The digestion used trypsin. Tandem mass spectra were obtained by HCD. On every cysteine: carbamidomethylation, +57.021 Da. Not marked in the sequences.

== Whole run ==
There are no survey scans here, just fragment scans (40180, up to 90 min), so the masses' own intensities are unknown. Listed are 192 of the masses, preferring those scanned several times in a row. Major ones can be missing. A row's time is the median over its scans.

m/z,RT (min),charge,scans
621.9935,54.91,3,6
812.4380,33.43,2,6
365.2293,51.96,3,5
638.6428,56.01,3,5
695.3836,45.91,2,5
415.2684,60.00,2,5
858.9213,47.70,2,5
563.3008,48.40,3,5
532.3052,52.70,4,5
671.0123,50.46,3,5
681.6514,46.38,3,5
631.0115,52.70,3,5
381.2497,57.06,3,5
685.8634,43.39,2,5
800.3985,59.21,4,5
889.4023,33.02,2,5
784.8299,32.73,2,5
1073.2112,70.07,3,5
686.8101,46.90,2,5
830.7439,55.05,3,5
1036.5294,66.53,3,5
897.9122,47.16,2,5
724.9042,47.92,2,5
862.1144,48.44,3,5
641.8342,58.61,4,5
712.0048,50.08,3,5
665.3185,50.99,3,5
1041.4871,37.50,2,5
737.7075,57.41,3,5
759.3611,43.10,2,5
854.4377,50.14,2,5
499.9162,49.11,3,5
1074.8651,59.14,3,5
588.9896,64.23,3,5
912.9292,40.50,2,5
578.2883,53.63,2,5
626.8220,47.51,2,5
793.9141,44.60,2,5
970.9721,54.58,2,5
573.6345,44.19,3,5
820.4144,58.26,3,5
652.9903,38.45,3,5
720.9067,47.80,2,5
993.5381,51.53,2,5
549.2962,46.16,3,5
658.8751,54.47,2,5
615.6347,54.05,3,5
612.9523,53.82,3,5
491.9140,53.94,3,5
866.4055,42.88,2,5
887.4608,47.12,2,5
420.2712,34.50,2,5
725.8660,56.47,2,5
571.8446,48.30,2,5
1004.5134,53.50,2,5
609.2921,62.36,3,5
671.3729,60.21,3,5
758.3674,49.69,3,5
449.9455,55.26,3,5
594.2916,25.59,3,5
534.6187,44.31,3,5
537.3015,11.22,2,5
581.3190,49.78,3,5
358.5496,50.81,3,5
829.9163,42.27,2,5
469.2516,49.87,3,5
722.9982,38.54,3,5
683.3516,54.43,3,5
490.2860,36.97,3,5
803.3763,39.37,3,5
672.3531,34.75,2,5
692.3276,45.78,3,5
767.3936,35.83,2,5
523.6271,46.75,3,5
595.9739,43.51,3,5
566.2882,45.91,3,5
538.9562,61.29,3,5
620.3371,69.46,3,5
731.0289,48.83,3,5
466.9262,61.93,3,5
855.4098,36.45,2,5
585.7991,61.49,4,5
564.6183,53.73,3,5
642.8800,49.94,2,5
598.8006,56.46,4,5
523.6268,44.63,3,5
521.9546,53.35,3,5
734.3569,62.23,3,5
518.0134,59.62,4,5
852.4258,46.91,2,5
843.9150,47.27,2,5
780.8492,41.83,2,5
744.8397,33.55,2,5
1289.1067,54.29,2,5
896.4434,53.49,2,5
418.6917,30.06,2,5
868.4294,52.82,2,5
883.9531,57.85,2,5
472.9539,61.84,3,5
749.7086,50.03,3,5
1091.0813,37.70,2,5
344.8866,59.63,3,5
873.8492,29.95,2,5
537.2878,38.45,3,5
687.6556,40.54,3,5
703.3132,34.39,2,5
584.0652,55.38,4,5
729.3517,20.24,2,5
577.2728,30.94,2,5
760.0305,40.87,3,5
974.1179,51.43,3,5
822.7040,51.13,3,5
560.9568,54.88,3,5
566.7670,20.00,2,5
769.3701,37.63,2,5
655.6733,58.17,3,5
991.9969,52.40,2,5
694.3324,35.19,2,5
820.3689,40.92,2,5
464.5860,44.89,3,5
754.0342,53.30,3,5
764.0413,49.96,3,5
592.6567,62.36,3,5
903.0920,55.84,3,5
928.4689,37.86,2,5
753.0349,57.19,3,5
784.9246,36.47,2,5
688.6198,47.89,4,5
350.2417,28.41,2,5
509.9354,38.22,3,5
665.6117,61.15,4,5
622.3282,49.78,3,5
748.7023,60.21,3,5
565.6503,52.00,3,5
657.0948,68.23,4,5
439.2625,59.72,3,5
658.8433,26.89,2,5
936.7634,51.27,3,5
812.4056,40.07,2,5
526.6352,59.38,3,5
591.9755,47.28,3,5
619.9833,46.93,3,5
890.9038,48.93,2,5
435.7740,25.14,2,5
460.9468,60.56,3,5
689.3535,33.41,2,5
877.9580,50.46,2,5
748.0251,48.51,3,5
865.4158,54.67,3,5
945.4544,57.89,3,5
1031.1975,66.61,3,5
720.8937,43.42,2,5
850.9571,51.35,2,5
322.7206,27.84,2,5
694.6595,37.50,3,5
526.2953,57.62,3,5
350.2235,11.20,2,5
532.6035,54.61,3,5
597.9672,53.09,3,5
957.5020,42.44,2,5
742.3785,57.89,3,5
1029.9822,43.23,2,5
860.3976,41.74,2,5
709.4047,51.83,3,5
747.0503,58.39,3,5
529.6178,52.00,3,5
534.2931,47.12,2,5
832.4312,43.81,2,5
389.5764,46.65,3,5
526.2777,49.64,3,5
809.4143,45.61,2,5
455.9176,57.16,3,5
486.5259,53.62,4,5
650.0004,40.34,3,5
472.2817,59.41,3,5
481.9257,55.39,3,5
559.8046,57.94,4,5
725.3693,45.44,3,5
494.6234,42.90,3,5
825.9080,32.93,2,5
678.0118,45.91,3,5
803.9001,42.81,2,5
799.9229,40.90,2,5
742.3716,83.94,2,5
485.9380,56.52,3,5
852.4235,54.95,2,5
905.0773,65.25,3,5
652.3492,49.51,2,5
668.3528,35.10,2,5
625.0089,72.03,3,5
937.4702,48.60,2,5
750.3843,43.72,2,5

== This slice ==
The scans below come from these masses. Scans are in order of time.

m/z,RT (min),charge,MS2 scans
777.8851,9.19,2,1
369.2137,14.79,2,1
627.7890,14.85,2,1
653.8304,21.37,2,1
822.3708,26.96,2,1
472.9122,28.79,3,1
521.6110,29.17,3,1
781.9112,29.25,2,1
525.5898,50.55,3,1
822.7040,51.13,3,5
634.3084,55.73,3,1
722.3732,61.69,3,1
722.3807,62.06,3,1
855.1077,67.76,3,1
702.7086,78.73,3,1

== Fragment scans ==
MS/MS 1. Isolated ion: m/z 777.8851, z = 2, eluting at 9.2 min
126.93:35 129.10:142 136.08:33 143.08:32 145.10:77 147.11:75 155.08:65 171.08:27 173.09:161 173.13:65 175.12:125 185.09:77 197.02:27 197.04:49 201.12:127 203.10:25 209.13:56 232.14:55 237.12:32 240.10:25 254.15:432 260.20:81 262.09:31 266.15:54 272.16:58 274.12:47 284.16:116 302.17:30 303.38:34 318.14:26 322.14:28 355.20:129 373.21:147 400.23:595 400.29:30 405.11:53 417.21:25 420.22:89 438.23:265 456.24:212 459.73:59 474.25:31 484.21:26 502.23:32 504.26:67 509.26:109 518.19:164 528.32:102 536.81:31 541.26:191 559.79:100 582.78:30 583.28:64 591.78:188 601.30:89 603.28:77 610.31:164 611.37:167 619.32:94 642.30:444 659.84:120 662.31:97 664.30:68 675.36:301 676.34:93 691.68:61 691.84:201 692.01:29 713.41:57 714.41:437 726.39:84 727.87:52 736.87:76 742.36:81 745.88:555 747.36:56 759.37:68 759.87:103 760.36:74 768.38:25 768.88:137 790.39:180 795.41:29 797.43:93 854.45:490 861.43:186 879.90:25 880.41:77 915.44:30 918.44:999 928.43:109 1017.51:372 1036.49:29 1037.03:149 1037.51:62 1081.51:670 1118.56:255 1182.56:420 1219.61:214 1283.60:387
Match: ATVTTYGADM[+15.9949]KPAGR
Conf.: 99%
Assignments: 175.12: y1, 232.14: y2, 400.23: y4, 528.32: y5, 675.36: y6, 790.39: y7, 861.43: y8, 918.44: y9, 459.73: y9++, 1081.51: y10, 541.26: y10++, 1182.56: y11, 591.78: y11++, 1283.60: y12, 642.30: y12++, 691.84: y13++, 742.36: y14++, 173.09: b2, 272.16: b3, 373.21: b4, 474.25: b5, 880.41: b9, 662.31: b13++, 611.37: y6-CH4SO, 726.39: y7-CH4SO, 797.43: y8-CH4SO, 854.45: y9-CH4SO, 1017.51: y10-CH4SO, 509.26: y10-CH4SO++, 1118.56: y11-CH4SO, 559.79: y11-CH4SO++, 582.78: y11-H2O++, 1219.61: y12-CH4SO, 610.31: y12-CH4SO++, 659.84: y13-CH4SO++, 155.08: b2-H2O, 254.15: b3-H2O, 355.20: b4-H2O, 456.24: b5-H2O, 747.36: b8-H2O, 145.10: a2, 745.88: precursor-CH4SO++, 768.88: precursor-H2O++, 173.13: internal TV-CO, 185.09: internal TT-H2O, 201.12: internal TV, 203.10: internal TT, 284.16: internal TVT-H2O, 302.17: internal TVT, 322.14: internal TYG, 136.08: imm(Y)

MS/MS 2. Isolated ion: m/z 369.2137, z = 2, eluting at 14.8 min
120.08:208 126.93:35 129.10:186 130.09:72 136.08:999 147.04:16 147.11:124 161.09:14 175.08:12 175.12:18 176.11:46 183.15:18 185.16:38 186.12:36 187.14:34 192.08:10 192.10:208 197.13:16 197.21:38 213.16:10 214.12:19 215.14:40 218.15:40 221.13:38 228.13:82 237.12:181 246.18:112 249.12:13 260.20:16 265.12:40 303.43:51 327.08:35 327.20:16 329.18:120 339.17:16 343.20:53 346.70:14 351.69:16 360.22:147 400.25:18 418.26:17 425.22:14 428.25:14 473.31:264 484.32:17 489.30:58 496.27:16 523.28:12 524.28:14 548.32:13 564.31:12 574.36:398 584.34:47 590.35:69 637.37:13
Match: no peptide assigned

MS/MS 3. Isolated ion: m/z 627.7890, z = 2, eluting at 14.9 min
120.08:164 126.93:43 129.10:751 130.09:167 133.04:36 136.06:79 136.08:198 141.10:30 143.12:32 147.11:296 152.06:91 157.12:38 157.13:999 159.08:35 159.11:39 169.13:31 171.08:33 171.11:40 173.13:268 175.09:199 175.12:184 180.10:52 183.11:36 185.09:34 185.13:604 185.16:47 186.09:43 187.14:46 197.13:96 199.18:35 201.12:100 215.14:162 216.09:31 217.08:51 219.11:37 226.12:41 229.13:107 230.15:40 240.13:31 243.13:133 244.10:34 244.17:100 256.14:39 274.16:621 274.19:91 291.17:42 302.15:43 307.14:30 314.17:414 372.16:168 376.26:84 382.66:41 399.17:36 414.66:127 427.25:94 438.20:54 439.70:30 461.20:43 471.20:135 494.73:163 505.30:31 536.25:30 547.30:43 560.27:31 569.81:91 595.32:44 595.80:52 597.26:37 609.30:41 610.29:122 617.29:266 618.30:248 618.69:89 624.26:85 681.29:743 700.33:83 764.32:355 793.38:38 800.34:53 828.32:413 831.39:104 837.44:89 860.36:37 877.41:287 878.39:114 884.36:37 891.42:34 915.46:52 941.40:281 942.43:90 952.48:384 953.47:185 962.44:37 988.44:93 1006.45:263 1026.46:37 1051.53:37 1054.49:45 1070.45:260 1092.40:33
Match: AIELM[+15.9949]GGEM[+15.9949]GSK
Conf.: 99%
Assignments: 147.11: y1, 291.17: y3, 438.20: y4, 624.26: y6, 681.29: y7, 828.32: y8, 414.66: y8++, 941.40: y9, 471.20: y9++, 1070.45: y10, 185.13: b2, 314.17: b3, 427.25: b4, 129.10: y1-H2O, 130.09: y1-NH3, 560.27: y6-CH4SO, 617.29: y7-CH4SO, 764.32: y8-CH4SO, 382.66: y8-CH4SO++, 877.41: y9-CH4SO, 1006.45: y10-CH4SO, 157.13: a2

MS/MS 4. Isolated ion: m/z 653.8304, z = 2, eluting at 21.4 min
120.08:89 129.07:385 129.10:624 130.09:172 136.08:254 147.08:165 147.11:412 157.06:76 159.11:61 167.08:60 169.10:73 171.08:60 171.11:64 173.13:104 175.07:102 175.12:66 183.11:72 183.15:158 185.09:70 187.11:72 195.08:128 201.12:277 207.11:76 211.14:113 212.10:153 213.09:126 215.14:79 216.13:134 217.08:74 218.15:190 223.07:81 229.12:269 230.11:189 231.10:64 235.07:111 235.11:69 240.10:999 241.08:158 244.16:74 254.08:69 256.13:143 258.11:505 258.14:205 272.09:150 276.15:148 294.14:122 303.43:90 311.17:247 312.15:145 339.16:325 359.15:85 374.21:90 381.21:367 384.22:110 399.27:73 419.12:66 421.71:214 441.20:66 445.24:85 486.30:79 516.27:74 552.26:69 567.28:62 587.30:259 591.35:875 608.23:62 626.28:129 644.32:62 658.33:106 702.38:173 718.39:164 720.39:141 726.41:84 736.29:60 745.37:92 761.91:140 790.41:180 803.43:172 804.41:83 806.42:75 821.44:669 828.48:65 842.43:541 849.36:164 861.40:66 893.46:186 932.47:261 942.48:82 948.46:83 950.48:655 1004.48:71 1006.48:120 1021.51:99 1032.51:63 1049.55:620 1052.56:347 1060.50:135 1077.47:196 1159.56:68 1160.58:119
Match: EQVETEPIYAK
Conf.: 99%
Assignments: 147.11: y1, 218.15: y2, 381.21: y3, 591.35: y5, 720.39: y6, 821.44: y7, 950.48: y8, 1049.55: y9, 258.11: b2, 129.10: y1-H2O, 130.09: y1-NH3, 201.12: y2-NH3, 702.38: y6-H2O, 803.43: y7-H2O, 804.41: y7-NH3, 932.47: y8-H2O, 516.27: y9-H2O++, 1160.58: y10-NH3, 240.10: b2-H2O, 241.08: b2-NH3, 339.16: b3-H2O, 230.11: a2, 183.15: internal PI-CO, 207.11: internal YA-CO, 211.14: internal PI, 213.09: internal ET-H2O, 229.12: internal VE, 231.10: internal ET, 235.11: internal YA, 374.21: internal PIY, 445.24: internal PIYA, 136.08: imm(Y)

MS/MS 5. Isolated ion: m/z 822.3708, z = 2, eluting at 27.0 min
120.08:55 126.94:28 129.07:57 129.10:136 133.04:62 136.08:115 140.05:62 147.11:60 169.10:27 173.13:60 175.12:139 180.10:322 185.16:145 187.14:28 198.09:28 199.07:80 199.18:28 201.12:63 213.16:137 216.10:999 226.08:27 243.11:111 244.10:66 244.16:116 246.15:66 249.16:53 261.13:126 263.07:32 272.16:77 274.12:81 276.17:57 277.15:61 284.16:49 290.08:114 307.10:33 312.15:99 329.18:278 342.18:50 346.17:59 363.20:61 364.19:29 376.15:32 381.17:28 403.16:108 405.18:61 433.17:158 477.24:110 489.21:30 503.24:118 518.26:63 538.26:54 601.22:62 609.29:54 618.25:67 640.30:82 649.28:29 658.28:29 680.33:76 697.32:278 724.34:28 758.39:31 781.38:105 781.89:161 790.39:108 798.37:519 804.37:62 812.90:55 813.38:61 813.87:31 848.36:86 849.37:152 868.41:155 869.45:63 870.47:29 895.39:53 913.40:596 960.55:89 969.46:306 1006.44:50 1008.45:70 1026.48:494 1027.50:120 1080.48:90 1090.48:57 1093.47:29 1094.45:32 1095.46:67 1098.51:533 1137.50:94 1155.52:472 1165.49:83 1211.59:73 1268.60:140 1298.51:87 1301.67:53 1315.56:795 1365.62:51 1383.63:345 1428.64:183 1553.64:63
Match: TNICELDTGYNSTR
Conf.: 99%
Assignments: 175.12: y1, 276.17: y2, 363.20: y3, 477.24: y4, 640.30: y5, 697.32: y6, 798.37: y7, 913.40: y8, 1026.48: y9, 1155.52: y10, 1315.56: y11, 658.28: y11++, 1428.64: y12, 216.10: b2, 329.18: b3, 489.21: b4, 618.25: b5, 346.17: y3-NH3, 895.39: y8-H2O, 1137.50: y10-H2O, 649.28: y11-H2O++, 198.09: b2-H2O, 199.07: b2-NH3, 312.15: b3-NH3, 601.22: b5-NH3, 274.12: internal IC, 290.08: internal CE, 403.16: internal ICE, 133.04: imm(C(cam)), 136.08: imm(Y)

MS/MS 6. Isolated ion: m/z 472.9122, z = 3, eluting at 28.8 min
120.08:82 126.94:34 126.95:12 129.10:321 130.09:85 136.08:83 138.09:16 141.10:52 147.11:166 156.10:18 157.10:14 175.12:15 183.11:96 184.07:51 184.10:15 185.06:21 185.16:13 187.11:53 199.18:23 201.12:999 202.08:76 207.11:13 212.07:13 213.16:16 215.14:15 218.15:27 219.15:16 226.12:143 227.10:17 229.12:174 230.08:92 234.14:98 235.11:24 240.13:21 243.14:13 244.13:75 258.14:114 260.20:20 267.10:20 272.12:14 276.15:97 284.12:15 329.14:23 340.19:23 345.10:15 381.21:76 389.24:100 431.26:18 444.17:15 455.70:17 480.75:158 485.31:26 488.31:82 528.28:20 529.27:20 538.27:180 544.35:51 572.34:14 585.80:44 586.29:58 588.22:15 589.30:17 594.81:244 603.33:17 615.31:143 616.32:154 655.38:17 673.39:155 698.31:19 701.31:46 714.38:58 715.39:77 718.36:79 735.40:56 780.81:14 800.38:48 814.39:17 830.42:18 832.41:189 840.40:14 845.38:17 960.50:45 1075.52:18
Match: DLLDKNDDVIEK
Conf.: 99%
Assignments: 147.11: y1, 276.15: y2, 389.24: y3, 488.31: y4, 603.33: y5, 718.36: y6, 832.41: y7, 960.50: y8, 480.75: y8++, 1075.52: y9, 538.27: y9++, 594.81: y10++, 229.12: b2, 814.39: b7, 129.10: y1-H2O, 130.09: y1-NH3, 258.14: y2-H2O, 585.80: y10-H2O++, 586.29: y10-NH3++, 201.12: a2, 185.16: internal VI-CO, 213.16: internal VI, 215.14: internal IE-CO, 243.14: internal IE, 244.13: internal DK, 345.10: internal NDD, 444.17: internal NDDV
Apparently also in the isolation window: NDVSFFSK/2 at m/z 472.23, with 230.08: b2, 234.14: y2, 329.14: b3, 381.21: y3, 528.28: y4, 615.31: y5, 714.38: y6

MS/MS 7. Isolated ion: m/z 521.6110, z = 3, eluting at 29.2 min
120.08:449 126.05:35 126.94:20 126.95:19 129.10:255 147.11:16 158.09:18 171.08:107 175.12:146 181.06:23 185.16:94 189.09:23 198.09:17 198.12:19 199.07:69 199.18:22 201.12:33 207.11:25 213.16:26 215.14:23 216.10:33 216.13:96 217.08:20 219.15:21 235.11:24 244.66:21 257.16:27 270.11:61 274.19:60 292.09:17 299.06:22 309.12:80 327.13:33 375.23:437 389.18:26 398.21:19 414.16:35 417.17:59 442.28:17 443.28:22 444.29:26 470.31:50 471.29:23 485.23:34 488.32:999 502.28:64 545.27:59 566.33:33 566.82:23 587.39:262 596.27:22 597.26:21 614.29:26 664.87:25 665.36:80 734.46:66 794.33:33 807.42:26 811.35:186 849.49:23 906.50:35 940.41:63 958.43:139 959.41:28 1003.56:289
Match: ESQSKPGDFVLTVR
Conf.: 99%
Assignments: 175.12: y1, 274.19: y2, 375.23: y3, 488.32: y4, 244.66: y4++, 587.39: y5, 734.46: y6, 849.49: y7, 906.50: y8, 1003.56: y9, 502.28: y9++, 566.33: y10++, 217.08: b2, 158.09: y1-NH3, 257.16: y2-NH3, 470.31: y4-H2O, 471.29: y4-NH3, 664.87: y12-H2O++, 665.36: y12-NH3++, 199.07: b2-H2O, 327.13: b3-H2O, 414.16: b4-H2O, 811.35: b8-H2O, 958.43: b9-H2O, 959.41: b9-NH3, 189.09: a2, 185.16: internal VL-CO, 198.09: internal SQ-H2O, 198.12: internal SK-H2O, 201.12: internal TV, 213.16: internal VL, 215.14: internal LT, 216.10: internal SQ, 216.13: internal SK, 270.11: internal PGD, 398.21: internal KPGD, 417.17: internal PGDF, 120.08: imm(F)

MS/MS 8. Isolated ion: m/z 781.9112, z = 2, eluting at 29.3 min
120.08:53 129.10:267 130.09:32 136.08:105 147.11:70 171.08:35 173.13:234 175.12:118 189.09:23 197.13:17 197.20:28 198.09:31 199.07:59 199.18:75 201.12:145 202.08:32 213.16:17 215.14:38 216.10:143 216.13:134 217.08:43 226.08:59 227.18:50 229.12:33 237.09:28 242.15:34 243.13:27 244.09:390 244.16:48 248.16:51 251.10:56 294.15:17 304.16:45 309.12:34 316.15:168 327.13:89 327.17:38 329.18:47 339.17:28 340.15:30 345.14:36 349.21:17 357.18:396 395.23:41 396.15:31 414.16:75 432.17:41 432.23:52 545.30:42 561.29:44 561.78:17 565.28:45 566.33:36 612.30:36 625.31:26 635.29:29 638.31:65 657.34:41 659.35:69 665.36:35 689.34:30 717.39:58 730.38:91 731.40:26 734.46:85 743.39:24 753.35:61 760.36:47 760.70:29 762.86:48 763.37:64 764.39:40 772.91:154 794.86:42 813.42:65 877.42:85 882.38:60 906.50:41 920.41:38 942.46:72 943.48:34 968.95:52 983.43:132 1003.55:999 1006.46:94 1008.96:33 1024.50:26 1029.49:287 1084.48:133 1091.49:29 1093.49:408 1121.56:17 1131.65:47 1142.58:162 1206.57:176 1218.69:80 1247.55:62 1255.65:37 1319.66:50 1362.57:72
Same neutral mass as scan 7, in a different charge state and at about the same time. Recurring here: that scan's b2, y1, y6, y8, y9 and y10++.
Match: ESQSKPGDFVLTVR
Conf.: 99%
Assignments: 175.12: y1, 734.46: y6, 906.50: y8, 1003.55: y9, 1131.65: y10, 566.33: y10++, 717.39: y13++, 217.08: b2, 345.14: b3, 432.17: b4, 665.36: y12-NH3++, 199.07: b2-H2O, 327.13: b3-H2O, 414.16: b4-H2O, 189.09: a2, 772.91: precursor-H2O++, 120.08: imm(F)
Apparently also in the isolation window: NELLSEM[+15.9949]ANLQER/2 at m/z 781.88, with 244.09: b2, 304.16: y2, 357.18: b3, 545.30: y4, 659.35: y5, 730.38: y6, 877.42: y7, 1006.46: y8, 1093.49: y9, 1206.57: y10, 1319.66: y11

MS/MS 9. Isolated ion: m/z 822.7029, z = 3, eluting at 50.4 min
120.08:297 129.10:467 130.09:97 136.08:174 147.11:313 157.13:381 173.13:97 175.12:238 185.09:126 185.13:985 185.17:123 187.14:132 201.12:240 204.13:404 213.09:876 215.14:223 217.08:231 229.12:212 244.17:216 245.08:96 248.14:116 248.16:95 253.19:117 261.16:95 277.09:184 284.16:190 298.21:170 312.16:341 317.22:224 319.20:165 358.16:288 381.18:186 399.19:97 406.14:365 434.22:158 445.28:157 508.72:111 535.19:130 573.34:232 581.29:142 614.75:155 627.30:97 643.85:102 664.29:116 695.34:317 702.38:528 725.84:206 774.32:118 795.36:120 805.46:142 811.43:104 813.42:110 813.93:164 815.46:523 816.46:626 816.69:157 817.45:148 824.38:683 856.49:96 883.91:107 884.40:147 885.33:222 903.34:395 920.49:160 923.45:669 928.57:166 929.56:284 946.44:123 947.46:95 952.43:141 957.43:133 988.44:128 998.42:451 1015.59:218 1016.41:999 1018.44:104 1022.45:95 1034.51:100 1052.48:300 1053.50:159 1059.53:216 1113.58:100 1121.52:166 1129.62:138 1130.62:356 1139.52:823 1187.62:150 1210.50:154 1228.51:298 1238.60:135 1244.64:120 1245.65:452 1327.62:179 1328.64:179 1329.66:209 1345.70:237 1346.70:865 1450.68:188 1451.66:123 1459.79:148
Match: EEM[+15.9949]RPDELPDVSEVENFDATK
Conf.: 99%
Assignments: 147.11: y1, 248.16: y2, 319.20: y3, 434.22: y4, 581.29: y5, 695.34: y6, 824.38: y7, 923.45: y8, 1052.48: y9, 1139.52: y10, 1238.60: y11, 1450.68: y13, 725.84: y13++, 903.34: b7, 508.72: b8++, 1228.51: b10, 614.75: b10++, 664.29: b11++, 129.10: y1-H2O, 130.09: y1-NH3, 1121.52: y10-H2O, 885.33: b7-H2O, 952.43: b8-CH4SO, 998.42: b8-H2O, 1210.50: b10-H2O, 816.69: precursor-H2O+++, 312.16: internal PDV, 358.16: internal DEL, 399.19: internal PDVS, 627.30: internal PDVSEV, 120.08: imm(F)
Apparently also in the isolation window: IAITDNSIIEQQLGK/2 at m/z 821.96, with 185.13: b2, 204.13: y2, 298.21: b3, 317.22: y3, 445.28: y4, 573.34: y5, 702.38: y6, 815.46: y7, 1129.62: y10, 1244.64: y11, 1345.70: y12

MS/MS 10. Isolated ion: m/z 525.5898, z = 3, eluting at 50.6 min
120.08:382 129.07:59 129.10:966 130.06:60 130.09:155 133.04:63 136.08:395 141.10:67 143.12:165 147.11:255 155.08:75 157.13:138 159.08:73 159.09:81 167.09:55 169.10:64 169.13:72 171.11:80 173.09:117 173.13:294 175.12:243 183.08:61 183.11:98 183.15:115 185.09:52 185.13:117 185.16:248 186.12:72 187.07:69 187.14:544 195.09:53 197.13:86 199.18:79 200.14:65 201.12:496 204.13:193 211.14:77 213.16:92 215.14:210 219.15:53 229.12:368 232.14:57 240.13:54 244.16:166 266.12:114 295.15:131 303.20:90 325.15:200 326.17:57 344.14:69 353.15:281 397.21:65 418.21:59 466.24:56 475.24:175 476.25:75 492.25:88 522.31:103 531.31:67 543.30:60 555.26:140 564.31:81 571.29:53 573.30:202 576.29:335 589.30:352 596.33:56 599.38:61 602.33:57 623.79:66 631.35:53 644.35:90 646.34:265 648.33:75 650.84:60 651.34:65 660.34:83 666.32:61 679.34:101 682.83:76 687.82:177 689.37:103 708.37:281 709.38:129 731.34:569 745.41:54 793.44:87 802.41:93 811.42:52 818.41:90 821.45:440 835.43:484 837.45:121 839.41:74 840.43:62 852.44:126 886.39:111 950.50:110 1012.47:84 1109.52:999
Match: ISAGHPCYITGWGR
Conf.: 99%
Assignments: 175.12: y1, 232.14: y2, 418.21: y3, 475.24: y4, 576.29: y5, 689.37: y6, 852.44: y7, 1012.47: y8, 1109.52: y9, 555.26: y9++, 623.79: y10++, 687.82: y12++, 731.34: y13++, 201.12: b2, 466.24: b5, 886.39: b8, 183.11: b2-H2O, 173.13: a2, 244.16: a3, 266.12: internal AGH, 353.15: internal SAGH, 133.04: imm(C(cam)), 136.08: imm(Y), 159.09: imm(W)

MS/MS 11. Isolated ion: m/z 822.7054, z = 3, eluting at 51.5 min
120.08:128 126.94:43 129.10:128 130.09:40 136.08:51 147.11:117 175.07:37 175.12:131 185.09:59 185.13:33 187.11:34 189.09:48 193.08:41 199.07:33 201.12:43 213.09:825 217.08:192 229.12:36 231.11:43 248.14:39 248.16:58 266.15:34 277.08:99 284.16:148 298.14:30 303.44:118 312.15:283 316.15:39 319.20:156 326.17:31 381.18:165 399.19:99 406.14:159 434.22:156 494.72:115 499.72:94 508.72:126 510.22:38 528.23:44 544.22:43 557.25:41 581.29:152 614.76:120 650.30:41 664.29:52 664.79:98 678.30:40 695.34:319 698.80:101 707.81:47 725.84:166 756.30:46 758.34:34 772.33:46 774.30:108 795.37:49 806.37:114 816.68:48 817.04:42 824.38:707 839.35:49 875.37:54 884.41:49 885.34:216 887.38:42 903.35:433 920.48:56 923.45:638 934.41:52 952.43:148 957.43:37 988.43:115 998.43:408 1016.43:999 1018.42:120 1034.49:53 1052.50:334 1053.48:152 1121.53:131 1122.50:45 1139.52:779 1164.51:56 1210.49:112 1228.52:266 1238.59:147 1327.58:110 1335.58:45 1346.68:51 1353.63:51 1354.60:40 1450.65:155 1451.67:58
The same precursor as scan 9. The peaks in common include that scan's y6, y7, y8, y9, y10, y11, y13 and y13++.
Match: EEM[+15.9949]RPDELPDVSEVENFDATK
Conf.: 99%
Assignments: 147.11: y1, 248.16: y2, 319.20: y3, 434.22: y4, 581.29: y5, 695.34: y6, 824.38: y7, 923.45: y8, 1052.50: y9, 1139.52: y10, 1238.59: y11, 1353.63: y12, 1450.65: y13, 725.84: y13++, 774.30: b6, 903.35: b7, 1016.43: b8, 508.72: b8++, 557.25: b9++, 1228.52: b10, 614.76: b10++, 1327.58: b11, 664.29: b11++, 707.81: b12++, 772.33: b13++, 129.10: y1-H2O, 130.09: y1-NH3, 678.30: y6-NH3, 806.37: y7-H2O, 1034.49: y9-H2O, 1122.50: y10-NH3, 1335.58: y12-H2O, 544.22: b4-H2O, 756.30: b6-H2O, 839.35: b7-CH4SO, 885.34: b7-H2O, 952.43: b8-CH4SO, 998.43: b8-H2O, 499.72: b8-H2O++, 1164.51: b10-CH4SO, 1210.49: b10-H2O, 698.80: b12-H2O++, 934.41: b16-H2O++, 988.43: a8, 817.04: precursor-NH3+++, 185.09: internal PD-CO, 187.11: internal VS, 189.09: internal SE-CO, 199.07: internal SE-H2O, 201.12: internal EV-CO, 213.09: internal PD, 217.08: internal SE, 229.12: internal EV, 277.08: internal EM[+15.9949], 312.15: internal PDV, 316.15: internal VSE, 326.17: internal LPD, 399.19: internal PDVS, 528.23: internal PDVSE, 120.08: imm(F)

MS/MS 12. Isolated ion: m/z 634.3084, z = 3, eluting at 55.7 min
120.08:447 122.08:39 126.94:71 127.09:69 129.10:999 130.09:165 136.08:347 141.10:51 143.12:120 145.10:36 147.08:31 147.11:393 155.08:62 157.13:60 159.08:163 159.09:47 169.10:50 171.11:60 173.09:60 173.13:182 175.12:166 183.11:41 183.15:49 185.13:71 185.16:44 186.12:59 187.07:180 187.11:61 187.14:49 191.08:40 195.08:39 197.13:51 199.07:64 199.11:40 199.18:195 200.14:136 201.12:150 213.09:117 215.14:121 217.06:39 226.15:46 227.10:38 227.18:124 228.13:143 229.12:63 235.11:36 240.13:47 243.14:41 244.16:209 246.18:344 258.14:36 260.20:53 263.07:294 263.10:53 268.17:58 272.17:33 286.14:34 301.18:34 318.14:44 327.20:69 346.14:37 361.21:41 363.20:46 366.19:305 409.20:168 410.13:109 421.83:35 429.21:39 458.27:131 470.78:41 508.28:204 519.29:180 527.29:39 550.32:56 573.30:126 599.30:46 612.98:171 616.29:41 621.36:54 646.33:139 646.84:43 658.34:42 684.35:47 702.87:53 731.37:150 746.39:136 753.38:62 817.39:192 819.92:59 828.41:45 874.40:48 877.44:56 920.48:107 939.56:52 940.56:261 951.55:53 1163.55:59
Match: M[+15.9949]DFSIKDGAGNQLFDVK
Conf.: 99%
Assignments: 147.11: y1, 246.18: y2, 361.21: y3, 508.28: y4, 621.36: y5, 920.48: y8, 1163.55: y11, 646.33: y12++, 702.87: y13++, 746.39: y14++, 819.92: y15++, 877.44: y16++, 263.07: b2, 410.13: b3, 129.10: y1-H2O, 130.09: y1-NH3, 199.07: b2-CH4SO, 346.14: b3-CH4SO, 612.98: precursor-CH4SO+++, 120.08: imm(F)

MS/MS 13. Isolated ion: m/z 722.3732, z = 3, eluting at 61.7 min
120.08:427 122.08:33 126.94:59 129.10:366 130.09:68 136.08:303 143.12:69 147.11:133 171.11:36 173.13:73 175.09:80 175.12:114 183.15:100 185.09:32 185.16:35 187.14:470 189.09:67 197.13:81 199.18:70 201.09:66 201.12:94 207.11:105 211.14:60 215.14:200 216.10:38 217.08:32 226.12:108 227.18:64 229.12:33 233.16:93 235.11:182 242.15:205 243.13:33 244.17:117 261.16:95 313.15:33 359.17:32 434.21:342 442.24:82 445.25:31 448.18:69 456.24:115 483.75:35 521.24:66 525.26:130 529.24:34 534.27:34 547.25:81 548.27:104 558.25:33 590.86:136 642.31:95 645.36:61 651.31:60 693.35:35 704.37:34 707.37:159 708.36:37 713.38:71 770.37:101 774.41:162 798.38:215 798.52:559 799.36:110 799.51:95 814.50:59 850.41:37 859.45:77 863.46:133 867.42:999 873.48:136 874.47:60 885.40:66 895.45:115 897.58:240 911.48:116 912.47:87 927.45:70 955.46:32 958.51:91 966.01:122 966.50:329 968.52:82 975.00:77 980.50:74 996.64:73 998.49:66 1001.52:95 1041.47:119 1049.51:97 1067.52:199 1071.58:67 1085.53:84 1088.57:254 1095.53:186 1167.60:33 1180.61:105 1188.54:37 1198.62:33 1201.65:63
Match: AASHNLGFISSIVPQSSSAYK via the M+1 peak
Conf.: 99%
Assignments: 147.11: y1, 642.31: y6, 770.37: y7, 867.42: y8, 434.21: y8++, 966.50: y9, 483.75: y9++, 651.31: b7, 798.38: b8, 911.48: b9, 456.24: b9++, 998.49: b10, 1085.53: b11, 1198.62: b12, 129.10: y1-H2O, 130.09: y1-NH3, 226.12: y4-NH3++, 313.15: y6-NH3++, 850.41: y8-NH3, 175.09: b4-H2O++, 980.50: b10-H2O, 1067.52: b11-H2O, 534.27: b11-H2O++, 1180.61: b12-H2O, 558.25: internal PQSSSA, 120.08: imm(F), 136.08: imm(Y)

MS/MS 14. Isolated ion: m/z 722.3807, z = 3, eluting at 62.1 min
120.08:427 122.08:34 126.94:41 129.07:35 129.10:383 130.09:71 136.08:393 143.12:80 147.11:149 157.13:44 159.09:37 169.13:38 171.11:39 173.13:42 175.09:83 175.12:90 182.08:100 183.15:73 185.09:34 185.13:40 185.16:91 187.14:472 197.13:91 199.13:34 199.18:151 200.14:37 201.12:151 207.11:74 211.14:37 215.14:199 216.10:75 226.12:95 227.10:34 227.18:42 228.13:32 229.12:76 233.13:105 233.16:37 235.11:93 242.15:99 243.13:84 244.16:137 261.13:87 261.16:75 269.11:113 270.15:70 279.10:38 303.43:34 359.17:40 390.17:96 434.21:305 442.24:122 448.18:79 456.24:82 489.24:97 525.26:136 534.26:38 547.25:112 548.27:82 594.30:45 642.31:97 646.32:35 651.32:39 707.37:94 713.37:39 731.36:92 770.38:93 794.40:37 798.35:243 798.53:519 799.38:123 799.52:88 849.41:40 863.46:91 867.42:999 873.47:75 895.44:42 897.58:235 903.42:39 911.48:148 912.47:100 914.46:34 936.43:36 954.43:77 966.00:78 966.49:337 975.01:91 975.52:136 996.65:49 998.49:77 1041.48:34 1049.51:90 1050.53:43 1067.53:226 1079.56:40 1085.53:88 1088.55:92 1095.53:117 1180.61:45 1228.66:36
Match: AASHNLGFISSIVPQSSSAYK via the M+1 peak
Conf.: 90%
Assignments: 147.11: y1, 642.31: y6, 770.38: y7, 867.42: y8, 434.21: y8++, 966.49: y9, 1079.56: y10, 594.30: b6, 651.32: b7, 911.48: b9, 456.24: b9++, 998.49: b10, 1085.53: b11, 129.10: y1-H2O, 130.09: y1-NH3, 849.41: y8-H2O, 175.09: b4-H2O++, 1067.53: b11-H2O, 534.26: b11-H2O++, 1180.61: b12-H2O, 120.08: imm(F), 136.08: imm(Y)

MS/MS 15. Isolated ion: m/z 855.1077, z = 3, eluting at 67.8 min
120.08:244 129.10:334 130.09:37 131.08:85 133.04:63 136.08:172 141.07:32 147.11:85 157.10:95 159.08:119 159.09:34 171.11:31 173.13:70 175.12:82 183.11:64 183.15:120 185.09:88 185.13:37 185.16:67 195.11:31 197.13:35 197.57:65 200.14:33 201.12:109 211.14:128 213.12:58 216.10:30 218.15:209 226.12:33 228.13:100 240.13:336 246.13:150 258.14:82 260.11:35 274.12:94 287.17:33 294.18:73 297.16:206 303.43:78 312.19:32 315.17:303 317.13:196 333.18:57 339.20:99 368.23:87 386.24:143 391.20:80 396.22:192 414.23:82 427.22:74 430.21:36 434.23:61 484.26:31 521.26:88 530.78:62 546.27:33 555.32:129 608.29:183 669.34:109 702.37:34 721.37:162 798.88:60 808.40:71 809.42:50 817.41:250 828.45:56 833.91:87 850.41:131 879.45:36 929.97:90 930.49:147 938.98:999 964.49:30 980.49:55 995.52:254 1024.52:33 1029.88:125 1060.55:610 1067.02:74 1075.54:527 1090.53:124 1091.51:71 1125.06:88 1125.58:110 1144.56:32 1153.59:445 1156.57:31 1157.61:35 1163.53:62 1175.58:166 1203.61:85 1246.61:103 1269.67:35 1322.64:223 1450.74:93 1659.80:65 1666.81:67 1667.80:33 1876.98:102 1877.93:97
Match: GTVGVCLPLSEKFDPLELSSTDAK
Conf.: 99%
Assignments: 147.11: y1, 218.15: y2, 333.18: y3, 434.23: y4, 521.26: y5, 608.29: y6, 721.37: y7, 850.41: y8, 1060.55: y10, 530.78: y10++, 1175.58: y11, 1322.64: y12, 1450.74: y13, 1666.81: y15, 833.91: y15++, 938.98: y17++, 995.52: y18++, 1075.54: y19++, 1125.06: y20++, 1153.59: y21++, 159.08: b2, 258.14: b3, 315.17: b4, 414.23: b5, 129.10: y1-H2O, 130.09: y1-NH3, 200.14: y2-H2O, 201.12: y2-NH3, 929.97: y17-H2O++, 1067.02: y19-NH3++, 141.07: b2-H2O, 240.13: b3-H2O, 297.16: b4-H2O, 396.22: b5-H2O, 669.34: b7-H2O, 131.08: a2, 287.17: a4, 386.24: a5, 157.10: internal VG, 183.15: internal LP-CO, 211.14: internal LP, 246.13: internal CL-CO, 260.11: internal VC, 274.12: internal CL, 317.13: internal GVC, 391.20: internal KFD, 427.22: internal PLSE, 430.21: internal GVCL, 484.26: internal CLPL, 555.32: internal PLSEK, 120.08: imm(F), 133.04: imm(C(cam))

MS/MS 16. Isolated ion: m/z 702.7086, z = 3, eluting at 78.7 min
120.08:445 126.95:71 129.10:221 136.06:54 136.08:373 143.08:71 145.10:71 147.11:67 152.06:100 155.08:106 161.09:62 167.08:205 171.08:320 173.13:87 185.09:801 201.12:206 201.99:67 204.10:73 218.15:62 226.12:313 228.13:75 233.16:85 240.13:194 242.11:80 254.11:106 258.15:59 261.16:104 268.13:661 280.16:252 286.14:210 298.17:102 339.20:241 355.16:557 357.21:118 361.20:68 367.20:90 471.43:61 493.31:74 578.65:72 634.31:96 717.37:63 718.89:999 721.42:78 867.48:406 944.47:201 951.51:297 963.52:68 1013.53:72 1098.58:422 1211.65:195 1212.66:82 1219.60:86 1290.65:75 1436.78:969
Match: [+42.0106]-AATSPSIPQLFTELDKFAK
Conf.: 99%
Assignments: 147.11: y1, 218.15: y2, 493.31: y4, 721.42: y6, 951.51: y8, 1098.58: y9, 1436.78: y12, 718.89: y12++, 867.48: y15++, 185.09: b2, 286.14: b3, 129.10: y1-H2O, 201.12: y2-NH3, 167.08: b2-H2O, 268.13: b3-H2O, 355.16: b4-H2O, 258.15: a3, 226.12: internal PQ, 233.16: internal LF-CO, 261.16: internal LF, 280.16: internal PSI-H2O, 298.17: internal PSI, 339.20: internal IPQ, 357.21: internal LDK, 120.08: imm(F)

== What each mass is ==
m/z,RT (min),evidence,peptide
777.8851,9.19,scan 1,ATVTTYGADM[+15.9949]KPAGR
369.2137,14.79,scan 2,unassigned
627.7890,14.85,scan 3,AIELM[+15.9949]GGEM[+15.9949]GSK
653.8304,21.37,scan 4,EQVETEPIYAK
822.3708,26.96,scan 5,TNICELDTGYNSTR
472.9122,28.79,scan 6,DLLDKNDDVIEK
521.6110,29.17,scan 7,ESQSKPGDFVLTVR
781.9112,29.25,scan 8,ESQSKPGDFVLTVR
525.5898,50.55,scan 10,ISAGHPCYITGWGR
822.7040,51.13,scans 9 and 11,EEM[+15.9949]RPDELPDVSEVENFDATK
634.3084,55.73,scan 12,M[+15.9949]DFSIKDGAGNQLFDVK
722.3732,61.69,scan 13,AASHNLGFISSIVPQSSSAYK via the M+1 peak
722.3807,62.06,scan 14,AASHNLGFISSIVPQSSSAYK via the M+1 peak
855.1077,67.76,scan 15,GTVGVCLPLSEKFDPLELSSTDAK
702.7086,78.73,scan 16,[+42.0106]-AATSPSIPQLFTELDKFAK